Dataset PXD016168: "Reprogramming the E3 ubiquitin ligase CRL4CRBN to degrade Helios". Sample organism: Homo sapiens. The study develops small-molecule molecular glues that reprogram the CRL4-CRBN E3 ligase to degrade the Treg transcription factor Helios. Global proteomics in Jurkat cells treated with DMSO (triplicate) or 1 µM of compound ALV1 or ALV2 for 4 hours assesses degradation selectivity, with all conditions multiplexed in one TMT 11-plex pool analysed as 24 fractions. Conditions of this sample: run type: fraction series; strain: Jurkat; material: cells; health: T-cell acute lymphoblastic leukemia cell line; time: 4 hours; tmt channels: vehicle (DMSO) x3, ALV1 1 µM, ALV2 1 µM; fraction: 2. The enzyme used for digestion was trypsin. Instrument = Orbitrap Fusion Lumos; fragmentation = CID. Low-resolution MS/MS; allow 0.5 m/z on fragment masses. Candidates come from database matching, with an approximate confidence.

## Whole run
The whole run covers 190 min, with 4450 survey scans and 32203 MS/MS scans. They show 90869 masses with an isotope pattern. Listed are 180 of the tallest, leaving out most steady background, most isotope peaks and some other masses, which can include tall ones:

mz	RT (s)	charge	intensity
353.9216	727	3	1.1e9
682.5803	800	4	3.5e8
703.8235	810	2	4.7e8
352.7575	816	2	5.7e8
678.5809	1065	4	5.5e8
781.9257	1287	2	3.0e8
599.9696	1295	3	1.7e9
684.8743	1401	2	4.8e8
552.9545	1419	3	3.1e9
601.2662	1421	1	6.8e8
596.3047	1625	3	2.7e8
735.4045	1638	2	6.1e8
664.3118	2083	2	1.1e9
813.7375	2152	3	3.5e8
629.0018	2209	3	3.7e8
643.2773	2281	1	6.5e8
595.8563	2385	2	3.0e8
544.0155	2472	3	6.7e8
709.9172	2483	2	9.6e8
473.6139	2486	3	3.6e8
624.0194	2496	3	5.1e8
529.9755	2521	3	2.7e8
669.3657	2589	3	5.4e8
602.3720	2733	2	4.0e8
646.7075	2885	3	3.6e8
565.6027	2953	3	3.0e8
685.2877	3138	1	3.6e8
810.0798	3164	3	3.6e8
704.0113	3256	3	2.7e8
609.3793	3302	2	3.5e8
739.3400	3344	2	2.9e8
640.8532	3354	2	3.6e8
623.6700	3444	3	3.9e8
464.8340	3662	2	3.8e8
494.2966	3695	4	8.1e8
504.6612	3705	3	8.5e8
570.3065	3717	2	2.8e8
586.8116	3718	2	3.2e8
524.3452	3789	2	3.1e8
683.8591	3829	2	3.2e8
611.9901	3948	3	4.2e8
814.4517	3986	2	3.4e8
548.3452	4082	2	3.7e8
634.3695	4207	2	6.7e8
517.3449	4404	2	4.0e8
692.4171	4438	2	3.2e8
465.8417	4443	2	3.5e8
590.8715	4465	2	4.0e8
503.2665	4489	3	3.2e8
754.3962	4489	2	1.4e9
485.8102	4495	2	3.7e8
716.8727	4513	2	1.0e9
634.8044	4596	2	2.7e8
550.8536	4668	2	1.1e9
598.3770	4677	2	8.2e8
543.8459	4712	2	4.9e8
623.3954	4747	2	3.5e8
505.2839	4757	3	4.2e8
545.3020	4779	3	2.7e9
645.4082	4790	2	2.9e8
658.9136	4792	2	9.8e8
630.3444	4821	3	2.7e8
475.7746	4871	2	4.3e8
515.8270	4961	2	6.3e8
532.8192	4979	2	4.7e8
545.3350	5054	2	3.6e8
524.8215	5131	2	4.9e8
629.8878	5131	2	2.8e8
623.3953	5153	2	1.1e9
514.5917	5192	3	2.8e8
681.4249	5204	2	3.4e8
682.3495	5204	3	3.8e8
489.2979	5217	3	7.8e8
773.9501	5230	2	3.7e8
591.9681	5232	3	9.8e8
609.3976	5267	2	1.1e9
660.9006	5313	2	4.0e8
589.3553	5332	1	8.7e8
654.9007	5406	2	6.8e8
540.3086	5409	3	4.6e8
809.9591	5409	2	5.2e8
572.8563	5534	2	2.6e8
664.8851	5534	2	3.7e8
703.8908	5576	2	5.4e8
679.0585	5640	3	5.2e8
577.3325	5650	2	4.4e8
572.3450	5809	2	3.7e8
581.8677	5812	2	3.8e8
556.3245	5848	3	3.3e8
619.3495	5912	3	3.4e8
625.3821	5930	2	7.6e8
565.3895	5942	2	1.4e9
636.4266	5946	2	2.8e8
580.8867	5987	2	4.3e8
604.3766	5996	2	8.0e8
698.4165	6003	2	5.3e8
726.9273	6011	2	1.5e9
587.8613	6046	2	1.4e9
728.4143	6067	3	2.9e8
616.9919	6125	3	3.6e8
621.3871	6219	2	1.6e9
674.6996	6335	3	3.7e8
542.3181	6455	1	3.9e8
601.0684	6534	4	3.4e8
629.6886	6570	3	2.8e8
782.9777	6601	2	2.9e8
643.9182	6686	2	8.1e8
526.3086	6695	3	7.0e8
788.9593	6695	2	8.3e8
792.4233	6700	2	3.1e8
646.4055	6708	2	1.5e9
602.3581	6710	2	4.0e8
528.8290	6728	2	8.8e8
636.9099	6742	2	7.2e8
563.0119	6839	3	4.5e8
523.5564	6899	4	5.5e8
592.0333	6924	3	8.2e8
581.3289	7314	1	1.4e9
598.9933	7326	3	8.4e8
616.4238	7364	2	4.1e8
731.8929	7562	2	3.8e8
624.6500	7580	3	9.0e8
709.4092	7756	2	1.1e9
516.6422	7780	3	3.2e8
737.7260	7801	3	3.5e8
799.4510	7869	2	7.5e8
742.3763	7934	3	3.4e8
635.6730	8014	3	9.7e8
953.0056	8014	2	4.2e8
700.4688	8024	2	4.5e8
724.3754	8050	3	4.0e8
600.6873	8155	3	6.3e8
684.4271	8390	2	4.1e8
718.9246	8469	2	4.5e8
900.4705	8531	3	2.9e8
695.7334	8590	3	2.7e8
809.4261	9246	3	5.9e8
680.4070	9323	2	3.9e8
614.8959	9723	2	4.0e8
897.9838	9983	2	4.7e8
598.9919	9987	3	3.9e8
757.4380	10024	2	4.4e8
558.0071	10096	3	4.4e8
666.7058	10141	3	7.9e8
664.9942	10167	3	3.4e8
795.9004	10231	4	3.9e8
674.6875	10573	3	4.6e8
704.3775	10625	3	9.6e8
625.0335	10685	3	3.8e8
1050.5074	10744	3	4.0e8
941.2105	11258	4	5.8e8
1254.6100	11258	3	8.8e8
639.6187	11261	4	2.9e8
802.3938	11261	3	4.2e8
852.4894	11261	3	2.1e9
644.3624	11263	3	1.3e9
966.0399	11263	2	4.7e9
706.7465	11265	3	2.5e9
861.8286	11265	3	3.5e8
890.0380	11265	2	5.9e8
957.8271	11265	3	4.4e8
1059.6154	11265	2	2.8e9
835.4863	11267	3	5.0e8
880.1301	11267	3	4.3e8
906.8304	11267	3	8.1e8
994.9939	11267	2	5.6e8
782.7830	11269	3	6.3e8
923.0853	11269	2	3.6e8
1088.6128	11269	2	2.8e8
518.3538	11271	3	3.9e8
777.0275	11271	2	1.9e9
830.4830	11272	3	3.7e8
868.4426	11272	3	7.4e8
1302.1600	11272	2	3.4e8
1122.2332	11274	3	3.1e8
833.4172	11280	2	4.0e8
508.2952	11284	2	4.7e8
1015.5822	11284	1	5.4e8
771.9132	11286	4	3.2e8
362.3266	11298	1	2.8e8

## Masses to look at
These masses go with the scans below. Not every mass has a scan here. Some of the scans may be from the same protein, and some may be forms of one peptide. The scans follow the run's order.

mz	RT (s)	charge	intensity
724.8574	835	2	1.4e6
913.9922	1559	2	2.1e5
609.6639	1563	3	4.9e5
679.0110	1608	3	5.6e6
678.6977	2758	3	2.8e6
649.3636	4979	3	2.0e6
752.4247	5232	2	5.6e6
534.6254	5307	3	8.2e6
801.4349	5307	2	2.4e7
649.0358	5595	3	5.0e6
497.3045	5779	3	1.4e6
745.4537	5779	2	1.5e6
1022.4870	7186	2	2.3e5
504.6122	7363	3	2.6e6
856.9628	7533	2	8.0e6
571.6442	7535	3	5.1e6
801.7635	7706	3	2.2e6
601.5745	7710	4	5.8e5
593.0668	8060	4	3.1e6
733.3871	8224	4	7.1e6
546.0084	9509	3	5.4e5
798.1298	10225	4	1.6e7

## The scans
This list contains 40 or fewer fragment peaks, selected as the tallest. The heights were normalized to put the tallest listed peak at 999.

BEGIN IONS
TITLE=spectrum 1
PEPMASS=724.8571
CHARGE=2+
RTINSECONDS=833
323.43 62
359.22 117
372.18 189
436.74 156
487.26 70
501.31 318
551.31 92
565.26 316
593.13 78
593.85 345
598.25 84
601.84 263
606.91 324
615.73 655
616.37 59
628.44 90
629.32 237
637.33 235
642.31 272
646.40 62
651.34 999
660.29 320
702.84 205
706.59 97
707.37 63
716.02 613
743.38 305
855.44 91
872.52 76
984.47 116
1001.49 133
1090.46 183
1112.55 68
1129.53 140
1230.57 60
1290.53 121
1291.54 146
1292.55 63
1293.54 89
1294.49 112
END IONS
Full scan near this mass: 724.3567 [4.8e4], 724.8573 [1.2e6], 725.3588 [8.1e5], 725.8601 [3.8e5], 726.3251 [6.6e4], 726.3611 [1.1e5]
Ion assignments:
1090.46 y9
359.22 b1
628.44 b3
743.38 b4
872.52 b5
436.74 b5++
1001.49 b6
501.31 b6++
1129.53 b7
565.26 b7++
1230.57 b8
615.73 b8++
651.34 b9++
855.44 b5-NH3
984.47 b6-NH3
1112.55 b7-NH3
716.02 precursor-H2O++
Possible sequences: {"[+229.1629]-ELRDEEQTAE": "99%"}
Protein: DNA replication licensing factor MCM6 (MCM6, Q14566)

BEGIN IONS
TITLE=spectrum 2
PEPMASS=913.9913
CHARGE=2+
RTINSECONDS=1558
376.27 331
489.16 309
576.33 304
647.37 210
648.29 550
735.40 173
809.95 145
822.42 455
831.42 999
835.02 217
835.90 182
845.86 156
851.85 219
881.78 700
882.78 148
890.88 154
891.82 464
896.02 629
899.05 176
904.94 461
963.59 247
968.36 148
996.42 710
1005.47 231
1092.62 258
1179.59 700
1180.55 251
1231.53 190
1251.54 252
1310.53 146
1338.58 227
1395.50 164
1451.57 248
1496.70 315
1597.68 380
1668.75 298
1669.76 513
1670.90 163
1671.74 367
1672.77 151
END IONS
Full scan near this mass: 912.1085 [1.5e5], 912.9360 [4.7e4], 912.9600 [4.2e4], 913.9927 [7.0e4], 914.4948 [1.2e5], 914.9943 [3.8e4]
Ion assignments:
376.27 y1
489.16 y2
576.33 y3
647.37 y4
831.42 y6
1005.47 y8
1092.62 y9
1179.59 y10
1395.50 y12
1496.70 y13
648.29 b4
735.40 b5
822.42 b6
996.42 b8
1180.55 b10
1251.54 b11
1338.58 b12
1451.57 b13
904.94 precursor-H2O++
Possible sequences: {"[+229.1629]-TTSESSSSPSASLK[+229.1629]": "99%"}
Protein: Integrator complex subunit 12 (INTS12, Q96CB8)

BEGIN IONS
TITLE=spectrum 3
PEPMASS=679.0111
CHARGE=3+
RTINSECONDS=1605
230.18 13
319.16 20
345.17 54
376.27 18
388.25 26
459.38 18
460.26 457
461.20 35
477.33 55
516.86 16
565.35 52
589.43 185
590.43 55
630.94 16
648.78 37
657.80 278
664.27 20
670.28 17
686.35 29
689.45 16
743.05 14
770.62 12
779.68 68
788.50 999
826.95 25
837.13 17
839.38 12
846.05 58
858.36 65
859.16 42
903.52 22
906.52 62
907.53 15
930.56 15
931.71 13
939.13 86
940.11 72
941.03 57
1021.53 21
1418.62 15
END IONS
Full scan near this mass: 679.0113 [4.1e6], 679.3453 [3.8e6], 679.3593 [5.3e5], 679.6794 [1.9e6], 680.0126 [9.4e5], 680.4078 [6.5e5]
Ion assignments:
376.27 y1
477.33 y2
689.45 y4
906.52 y6
1021.53 y7
589.43 y8++
788.50 y12++
846.05 y13++
345.17 b1
460.26 b2
686.35 b4
858.36 b6
565.35 b8++
461.20 b2 M+1
859.16 b6 M+1
907.53 y6 M+1
Possible sequences: {"[+229.1629]-DDPEGDRDGC[+57.0215]VITK[+229.1629]": "99%"}
Protein: Zinc finger BED domain-containing protein 3 (ZBED3, Q96IU2)

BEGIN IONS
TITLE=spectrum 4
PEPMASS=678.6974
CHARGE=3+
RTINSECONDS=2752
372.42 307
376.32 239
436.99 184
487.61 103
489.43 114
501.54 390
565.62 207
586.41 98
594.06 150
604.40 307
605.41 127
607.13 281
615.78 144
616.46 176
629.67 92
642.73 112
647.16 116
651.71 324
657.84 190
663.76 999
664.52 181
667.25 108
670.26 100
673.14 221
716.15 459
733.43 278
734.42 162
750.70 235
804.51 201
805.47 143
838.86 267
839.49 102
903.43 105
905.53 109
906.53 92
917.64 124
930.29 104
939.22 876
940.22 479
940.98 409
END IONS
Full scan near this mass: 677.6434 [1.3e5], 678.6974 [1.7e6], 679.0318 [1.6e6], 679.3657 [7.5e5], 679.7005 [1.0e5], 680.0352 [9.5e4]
Compared with scan 1, this peptide measures about 585.37 Da heavier. Shared peaks include scan 1's b5++, b6++, b7++, b8++ and b9++.
Ion assignments:
376.32 y1
489.43 y2
604.40 y3
733.43 y4
804.51 y5
905.53 y6
838.86 y12++
372.42 b4++
436.99 b5++
501.54 b6++
565.62 b7++
615.78 b8++
651.71 b9++
716.15 b10++
586.41 y3-H2O
605.41 y3 M+1
734.42 y4 M+1
Possible sequences: {"[+229.1629]-ELRDEEQTAES[+27.9949]IK[+229.1629]": "90%"}
Protein: DNA replication licensing factor MCM6 (MCM6, Q14566)

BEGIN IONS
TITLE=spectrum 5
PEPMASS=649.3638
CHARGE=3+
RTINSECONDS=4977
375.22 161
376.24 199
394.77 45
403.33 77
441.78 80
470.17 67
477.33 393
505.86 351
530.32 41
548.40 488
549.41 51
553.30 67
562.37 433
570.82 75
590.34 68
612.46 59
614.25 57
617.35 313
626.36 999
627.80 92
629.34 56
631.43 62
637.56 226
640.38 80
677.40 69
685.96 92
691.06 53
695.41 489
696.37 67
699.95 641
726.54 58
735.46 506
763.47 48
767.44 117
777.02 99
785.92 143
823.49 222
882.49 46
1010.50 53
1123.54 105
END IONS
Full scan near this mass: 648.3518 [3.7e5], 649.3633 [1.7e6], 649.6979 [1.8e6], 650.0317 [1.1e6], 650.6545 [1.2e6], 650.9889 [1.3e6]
Ion assignments:
376.24 y1
477.33 y2
548.40 y3
695.41 y4
823.49 y5
590.34 y9++
553.30 b3
767.44 b5
882.49 b6
441.78 b6++
470.17 b7++
1010.50 b8
505.86 b8++
1123.54 b9
562.37 b9++
626.36 b10++
699.95 b11++
735.46 b12++
785.92 b13++
530.32 y3-H2O
677.40 y4-H2O
617.35 b10-H2O++
726.54 b12-H2O++
777.02 b13-H2O++
549.41 y3 M+1
696.37 y4 M+1
Possible sequences: {"[+229.1629]-DHATLN[+0.9840]GALQFATK[+229.1629]": "98%"}
Protein: DDB1- and CUL4-associated factor 16 (DCAF16, Q9NXF7)

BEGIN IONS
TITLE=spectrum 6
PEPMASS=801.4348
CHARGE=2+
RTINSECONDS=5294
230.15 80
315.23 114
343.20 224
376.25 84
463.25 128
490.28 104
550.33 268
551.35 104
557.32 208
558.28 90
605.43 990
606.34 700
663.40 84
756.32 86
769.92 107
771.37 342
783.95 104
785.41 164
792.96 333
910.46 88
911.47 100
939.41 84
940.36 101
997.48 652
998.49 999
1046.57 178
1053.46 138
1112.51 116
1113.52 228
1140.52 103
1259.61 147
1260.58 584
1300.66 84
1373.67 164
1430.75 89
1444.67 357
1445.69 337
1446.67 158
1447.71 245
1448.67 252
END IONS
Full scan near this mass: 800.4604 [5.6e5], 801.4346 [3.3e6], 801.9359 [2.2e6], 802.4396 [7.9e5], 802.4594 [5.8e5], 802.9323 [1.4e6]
Ion assignments:
376.25 y1
463.25 y2
550.33 y3
663.40 y4
910.46 y6
997.48 y7
1112.51 y8
1259.61 y9
343.20 b1
490.28 b2
605.43 b3
939.41 b6
315.23 a1
551.35 y3 M+1
Possible sequences: {"[+229.1629]-IFDSSC[+57.0215]ISSK[+229.1629]": "99%"}
Protein: WD repeat-containing protein 76 (WDR76, Q9H967)

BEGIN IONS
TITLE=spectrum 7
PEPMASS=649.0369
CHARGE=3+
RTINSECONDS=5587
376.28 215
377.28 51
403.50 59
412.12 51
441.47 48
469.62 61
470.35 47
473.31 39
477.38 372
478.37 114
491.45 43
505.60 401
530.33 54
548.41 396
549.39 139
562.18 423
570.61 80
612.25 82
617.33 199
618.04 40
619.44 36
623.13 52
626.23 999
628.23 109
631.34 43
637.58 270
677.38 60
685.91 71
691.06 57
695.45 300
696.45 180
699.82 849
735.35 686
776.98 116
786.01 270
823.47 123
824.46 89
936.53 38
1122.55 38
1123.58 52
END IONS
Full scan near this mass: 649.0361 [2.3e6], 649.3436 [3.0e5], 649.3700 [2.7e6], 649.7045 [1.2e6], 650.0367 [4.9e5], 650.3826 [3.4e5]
Relative to scan 5, the neutral mass is about 0.98 Da lighter. Recurring here: that scan's b10++, b11++, b12++, y1, y2, y3, y4 and y5.
Ion assignments:
376.28 y1
477.38 y2
548.41 y3
695.45 y4
823.47 y5
936.53 y6
441.47 b6++
505.60 b8++
1122.55 b9
562.18 b9++
626.23 b10++
699.82 b11++
735.35 b12++
530.33 y3-H2O
677.38 y4-H2O
637.58 y10-H2O++
377.28 y1 M+1
478.37 y2 M+1
549.39 y3 M+1
Possible sequences: {"[+229.1629]-DHATLNGALQFATK[+229.1629]": "99%"}
Protein: DDB1- and CUL4-associated factor 16 (DCAF16, Q9NXF7)

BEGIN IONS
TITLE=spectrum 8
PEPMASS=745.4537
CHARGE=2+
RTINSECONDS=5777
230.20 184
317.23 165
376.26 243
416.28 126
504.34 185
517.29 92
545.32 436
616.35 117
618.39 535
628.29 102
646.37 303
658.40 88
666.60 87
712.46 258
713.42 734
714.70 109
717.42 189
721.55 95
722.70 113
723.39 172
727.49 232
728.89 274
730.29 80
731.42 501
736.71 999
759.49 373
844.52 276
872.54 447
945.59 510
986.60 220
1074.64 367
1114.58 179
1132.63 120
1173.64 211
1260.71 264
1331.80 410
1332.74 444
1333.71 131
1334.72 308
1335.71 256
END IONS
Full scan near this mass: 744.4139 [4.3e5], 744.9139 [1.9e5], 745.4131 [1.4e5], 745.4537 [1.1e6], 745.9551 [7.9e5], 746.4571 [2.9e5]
Ion assignments:
376.26 y1
504.34 y2
618.39 y3
731.42 y4
844.52 y5
945.59 y6
1074.64 y7
1173.64 y8
317.23 b1
416.28 b2
545.32 b3
646.37 b4
759.49 b5
872.54 b6
986.60 b7
1114.58 b8
628.29 b4-H2O
517.29 a3
736.71 precursor-H2O++
Possible sequences: {"[+229.1629]-SVETLLNQK[+229.1629]": "99%"}
Protein: Structural maintenance of chromosomes protein 1B (SMC1B, Q8NDV3)

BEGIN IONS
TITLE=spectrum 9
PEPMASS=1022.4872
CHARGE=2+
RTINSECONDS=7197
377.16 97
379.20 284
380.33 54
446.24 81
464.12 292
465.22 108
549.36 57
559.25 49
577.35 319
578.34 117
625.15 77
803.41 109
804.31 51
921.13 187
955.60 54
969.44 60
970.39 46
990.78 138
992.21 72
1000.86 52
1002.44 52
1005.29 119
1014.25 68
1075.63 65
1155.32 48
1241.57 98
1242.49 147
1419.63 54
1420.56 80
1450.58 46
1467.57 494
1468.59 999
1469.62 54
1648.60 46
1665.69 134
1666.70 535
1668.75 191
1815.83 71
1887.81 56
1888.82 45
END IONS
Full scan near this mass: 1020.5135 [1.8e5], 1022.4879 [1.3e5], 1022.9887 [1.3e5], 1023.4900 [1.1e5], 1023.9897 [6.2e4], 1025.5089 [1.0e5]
Ion assignments:
379.20 y3
625.15 y5
969.44 y9
1241.57 y12
1467.57 y14
377.16 b1
464.12 b2
577.35 b3
803.41 b5
1075.63 b8
1419.63 b12
1665.69 b14
1450.58 y14-NH3
446.24 b2-H2O
559.25 b3-H2O
1648.60 b14-NH3
549.36 a3
380.33 y3 M+1
465.22 b2 M+1
578.34 b3 M+1
804.31 b5 M+1
970.39 y9 M+1
Possible sequences: {"[+229.1629]-FSIPESGQGGTEMDGFR": "99%"}
Protein: Receptor-interacting serine/threonine-protein kinase 3 (RIPK3, Q9Y572)

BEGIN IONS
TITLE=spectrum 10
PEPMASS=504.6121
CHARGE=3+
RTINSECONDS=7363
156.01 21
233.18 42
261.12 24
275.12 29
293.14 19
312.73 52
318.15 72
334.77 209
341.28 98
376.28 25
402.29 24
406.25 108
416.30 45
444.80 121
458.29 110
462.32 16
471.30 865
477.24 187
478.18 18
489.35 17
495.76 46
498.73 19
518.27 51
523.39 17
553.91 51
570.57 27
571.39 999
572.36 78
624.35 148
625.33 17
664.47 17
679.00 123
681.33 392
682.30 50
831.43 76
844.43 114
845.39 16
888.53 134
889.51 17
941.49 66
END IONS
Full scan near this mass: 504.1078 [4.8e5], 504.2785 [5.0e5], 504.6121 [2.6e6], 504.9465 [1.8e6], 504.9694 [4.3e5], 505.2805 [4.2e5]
Ion assignments:
376.28 y1
477.24 y2
624.35 y3
312.73 y3++
458.29 b2
888.53 b5
444.80 b5++
518.27 b6++
478.18 y2 M+1
625.33 y3 M+1
889.51 b5 M+1
Possible sequences: {"[+229.1629]-NNNRC[+57.0215]FTK[+229.1629]": "50%", "none of these": "50%"}
Protein: Cell adhesion molecule-related/down-regulated by oncogenes (CDON, Q4KMG0), if the peptide is right

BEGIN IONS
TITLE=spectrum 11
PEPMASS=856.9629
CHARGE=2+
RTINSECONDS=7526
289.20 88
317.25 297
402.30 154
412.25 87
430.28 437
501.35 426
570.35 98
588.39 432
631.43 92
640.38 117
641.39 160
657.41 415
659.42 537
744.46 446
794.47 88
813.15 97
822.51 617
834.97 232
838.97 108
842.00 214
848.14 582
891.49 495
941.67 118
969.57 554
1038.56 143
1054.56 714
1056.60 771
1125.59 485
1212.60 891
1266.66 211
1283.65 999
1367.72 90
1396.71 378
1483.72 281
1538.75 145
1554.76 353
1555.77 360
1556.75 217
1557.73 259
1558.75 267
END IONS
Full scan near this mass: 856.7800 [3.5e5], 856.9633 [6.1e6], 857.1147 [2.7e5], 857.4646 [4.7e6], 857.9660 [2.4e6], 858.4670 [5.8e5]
Ion assignments:
657.41 y6
744.46 y7
891.49 y8
1054.56 y9
1125.59 y10
1212.60 y11
1283.65 y12
1396.71 y13
317.25 b1
430.28 b2
501.35 b3
588.39 b4
659.42 b5
822.51 b6
969.57 b7
1056.60 b8
1367.72 b11
1538.75 b13
640.38 y6-NH3
412.25 b2-H2O
570.35 b4-H2O
641.39 b5-H2O
1038.56 b8-H2O
402.30 a2
631.43 a5
794.47 a6
289.20 y2 or a1
1266.66 b10 or y12-NH3
848.14 precursor-H2O++
Possible sequences: {"[+229.1629]-SIASAYFSPLTGNR": "99%"}
Protein: WD repeat-containing protein 76 (WDR76, Q9H967)

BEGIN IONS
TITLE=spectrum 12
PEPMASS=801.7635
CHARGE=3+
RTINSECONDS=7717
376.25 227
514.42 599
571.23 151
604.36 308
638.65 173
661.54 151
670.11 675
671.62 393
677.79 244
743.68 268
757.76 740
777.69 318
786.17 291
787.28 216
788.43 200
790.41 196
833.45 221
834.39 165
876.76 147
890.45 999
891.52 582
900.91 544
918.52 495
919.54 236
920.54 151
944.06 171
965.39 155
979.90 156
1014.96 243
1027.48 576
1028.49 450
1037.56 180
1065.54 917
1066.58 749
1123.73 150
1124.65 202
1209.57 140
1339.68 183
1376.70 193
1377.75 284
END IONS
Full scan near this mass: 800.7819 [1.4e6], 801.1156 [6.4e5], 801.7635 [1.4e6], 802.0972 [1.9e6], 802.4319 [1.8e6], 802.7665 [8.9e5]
Ion assignments:
376.25 y1
604.36 y3
833.45 y5
890.45 y6
1027.48 y7
514.42 y7++
571.23 y8++
670.11 y10++
743.68 y11++
918.52 b6
1065.54 b7
1376.70 b10
757.76 b11++
786.17 b12++
900.91 b14++
1014.96 b16++
1037.56 a7
891.52 y6 M+1
919.54 b6 M+1
1028.49 y7 M+1
1066.58 b7 M+1
Possible sequences: {"[+229.1629]-NLC[+57.0215]TSLFPTIHGNDEVK[+229.1629]": "99%"}
Protein: DNA replication licensing factor MCM6 (MCM6, Q14566)

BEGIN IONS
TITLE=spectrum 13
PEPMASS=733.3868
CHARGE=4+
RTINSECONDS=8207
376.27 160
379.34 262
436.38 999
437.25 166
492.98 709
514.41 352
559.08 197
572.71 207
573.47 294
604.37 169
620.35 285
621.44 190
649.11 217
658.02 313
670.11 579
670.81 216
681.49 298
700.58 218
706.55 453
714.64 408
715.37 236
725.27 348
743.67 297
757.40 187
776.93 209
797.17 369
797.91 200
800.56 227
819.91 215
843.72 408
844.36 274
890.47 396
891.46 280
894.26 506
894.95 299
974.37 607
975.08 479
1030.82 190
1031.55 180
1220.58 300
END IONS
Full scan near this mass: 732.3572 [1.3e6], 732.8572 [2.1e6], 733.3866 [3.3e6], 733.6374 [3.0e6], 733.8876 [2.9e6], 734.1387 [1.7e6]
Against scan 12, the neutral mass is about 527.25 Da heavier. The peaks in common include scan 12's y1, y3, y6, y7++, y10++ and y11++.
Ion assignments:
376.27 y1
604.37 y3
890.47 y6
514.41 y7++
670.11 y10++
743.67 y11++
843.72 y13++
894.26 y14++
974.37 y15++
1030.82 y16++
620.35 b3
757.40 b4
379.34 b4++
436.38 b5++
492.98 b6++
572.71 b7++
797.17 b11++
891.46 y6 M+1
Possible sequences: {"[+229.1629]-NLYHNLC[+57.0215]TSLFPTIHGNDEVK[+229.1629]": "99%"}
Protein: DNA replication licensing factor MCM6 (MCM6, Q14566)

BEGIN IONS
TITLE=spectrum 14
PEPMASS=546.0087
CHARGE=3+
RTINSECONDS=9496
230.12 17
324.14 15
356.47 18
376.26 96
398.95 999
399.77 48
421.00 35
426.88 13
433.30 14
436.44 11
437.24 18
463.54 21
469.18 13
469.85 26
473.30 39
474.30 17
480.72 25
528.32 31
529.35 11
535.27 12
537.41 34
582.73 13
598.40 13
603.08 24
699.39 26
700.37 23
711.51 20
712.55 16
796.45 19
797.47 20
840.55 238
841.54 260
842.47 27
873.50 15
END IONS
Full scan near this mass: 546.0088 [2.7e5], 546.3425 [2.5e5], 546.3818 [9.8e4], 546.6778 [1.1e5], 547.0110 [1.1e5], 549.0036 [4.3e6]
Ion assignments:
376.26 y1
473.30 y2
699.39 y4
796.45 y5
398.95 y5++
463.54 y6++
711.51 b5
840.55 b6
421.00 b6++
474.30 y2 M+1
Possible sequences: {"[+229.1629]-ILAALEPPEPK[+229.1629]": "99%"}
Protein: Cell division control protein 42 homolog (CDC42, P60953)

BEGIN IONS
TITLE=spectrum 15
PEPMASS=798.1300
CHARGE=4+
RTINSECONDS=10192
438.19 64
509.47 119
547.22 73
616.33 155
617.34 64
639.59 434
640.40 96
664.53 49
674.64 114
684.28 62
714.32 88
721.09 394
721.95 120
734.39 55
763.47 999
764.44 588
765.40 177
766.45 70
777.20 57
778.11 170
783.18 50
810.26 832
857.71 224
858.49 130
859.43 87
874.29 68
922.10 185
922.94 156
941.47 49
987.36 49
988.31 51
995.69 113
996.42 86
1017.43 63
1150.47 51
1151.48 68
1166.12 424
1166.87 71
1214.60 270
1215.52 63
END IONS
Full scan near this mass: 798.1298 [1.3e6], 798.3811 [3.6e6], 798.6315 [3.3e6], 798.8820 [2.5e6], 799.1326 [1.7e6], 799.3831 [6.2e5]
Ion assignments:
547.22 y4
684.28 y5
1017.43 y8
509.47 y8++
639.59 y10++
721.09 y11++
857.71 y13++
922.10 y14++
995.69 y15++
616.33 b3
763.47 b4
674.64 b9++
996.42 b14-H2O++
617.34 b3 M+1
764.44 b4 M+1
Possible sequences: {"[+229.1629]-C[+57.0215]ILFPPDQFEC[+57.0215]LYPYPVHHPC[+57.0215]DR": "99%"}
Protein: Hypoxia-inducible factor 1-alpha inhibitor (HIF1AN, Q9NWT6)

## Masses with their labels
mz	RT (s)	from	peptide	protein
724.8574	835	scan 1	[+229.1629]-ELRDEEQTAE	MCM6
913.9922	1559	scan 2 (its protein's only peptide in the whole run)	[+229.1629]-TTSESSSSPSASLK[+229.1629]	INTS12 (rests on one peptide)
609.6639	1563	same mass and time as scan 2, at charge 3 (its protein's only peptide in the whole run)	[+229.1629]-TTSESSSSPSASLK[+229.1629]	INTS12 (rests on one peptide)
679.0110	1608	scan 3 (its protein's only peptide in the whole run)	[+229.1629]-DDPEGDRDGC[+57.0215]VITK[+229.1629]	ZBED3 (rests on one peptide)
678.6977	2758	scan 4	[+229.1629]-ELRDEEQTAES[+27.9949]IK[+229.1629]	MCM6
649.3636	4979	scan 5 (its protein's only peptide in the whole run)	[+229.1629]-DHATLN[+0.9840]GALQFATK[+229.1629]	DCAF16 (rests on one peptide)
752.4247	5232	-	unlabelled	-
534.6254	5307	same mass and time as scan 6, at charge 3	[+229.1629]-IFDSSC[+57.0215]ISSK[+229.1629]	WDR76
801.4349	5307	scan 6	[+229.1629]-IFDSSC[+57.0215]ISSK[+229.1629]	WDR76
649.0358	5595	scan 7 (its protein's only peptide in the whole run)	[+229.1629]-DHATLNGALQFATK[+229.1629]	DCAF16 (rests on one peptide)
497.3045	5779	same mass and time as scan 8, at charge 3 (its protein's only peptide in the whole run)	[+229.1629]-SVETLLNQK[+229.1629]	SMC1B (rests on one peptide)
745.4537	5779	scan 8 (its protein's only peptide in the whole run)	[+229.1629]-SVETLLNQK[+229.1629]	SMC1B (rests on one peptide)
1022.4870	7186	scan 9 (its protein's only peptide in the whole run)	[+229.1629]-FSIPESGQGGTEMDGFR	RIPK3 (rests on one peptide)
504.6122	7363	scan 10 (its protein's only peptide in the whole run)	[+229.1629]-NNNRC[+57.0215]FTK[+229.1629] (uncertain)	CDON, if the peptide is right (rests on one peptide)
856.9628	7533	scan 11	[+229.1629]-SIASAYFSPLTGNR	WDR76
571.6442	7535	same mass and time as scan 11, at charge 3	[+229.1629]-SIASAYFSPLTGNR	WDR76
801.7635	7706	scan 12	[+229.1629]-NLC[+57.0215]TSLFPTIHGNDEVK[+229.1629]	MCM6
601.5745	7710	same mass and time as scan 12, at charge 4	[+229.1629]-NLC[+57.0215]TSLFPTIHGNDEVK[+229.1629]	MCM6
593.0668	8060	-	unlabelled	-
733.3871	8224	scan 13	[+229.1629]-NLYHNLC[+57.0215]TSLFPTIHGNDEVK[+229.1629]	MCM6
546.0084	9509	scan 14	[+229.1629]-ILAALEPPEPK[+229.1629]	CDC42
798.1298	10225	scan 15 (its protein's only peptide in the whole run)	[+229.1629]-C[+57.0215]ILFPPDQFEC[+57.0215]LYPYPVHHPC[+57.0215]DR	HIF1AN (rests on one peptide)

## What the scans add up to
- Scans 1, 4, 12 and 13: 4 peptides of DNA replication licensing factor MCM6 (MCM6, Q14566). These scans cover residues 314-326 and 345-365 of its 821 residues.
- Scans 6 and 11: 2 peptides of WD repeat-containing protein 76 (WDR76, Q9H967). These scans cover residues 497-510 and 522-531 of its 626 residues.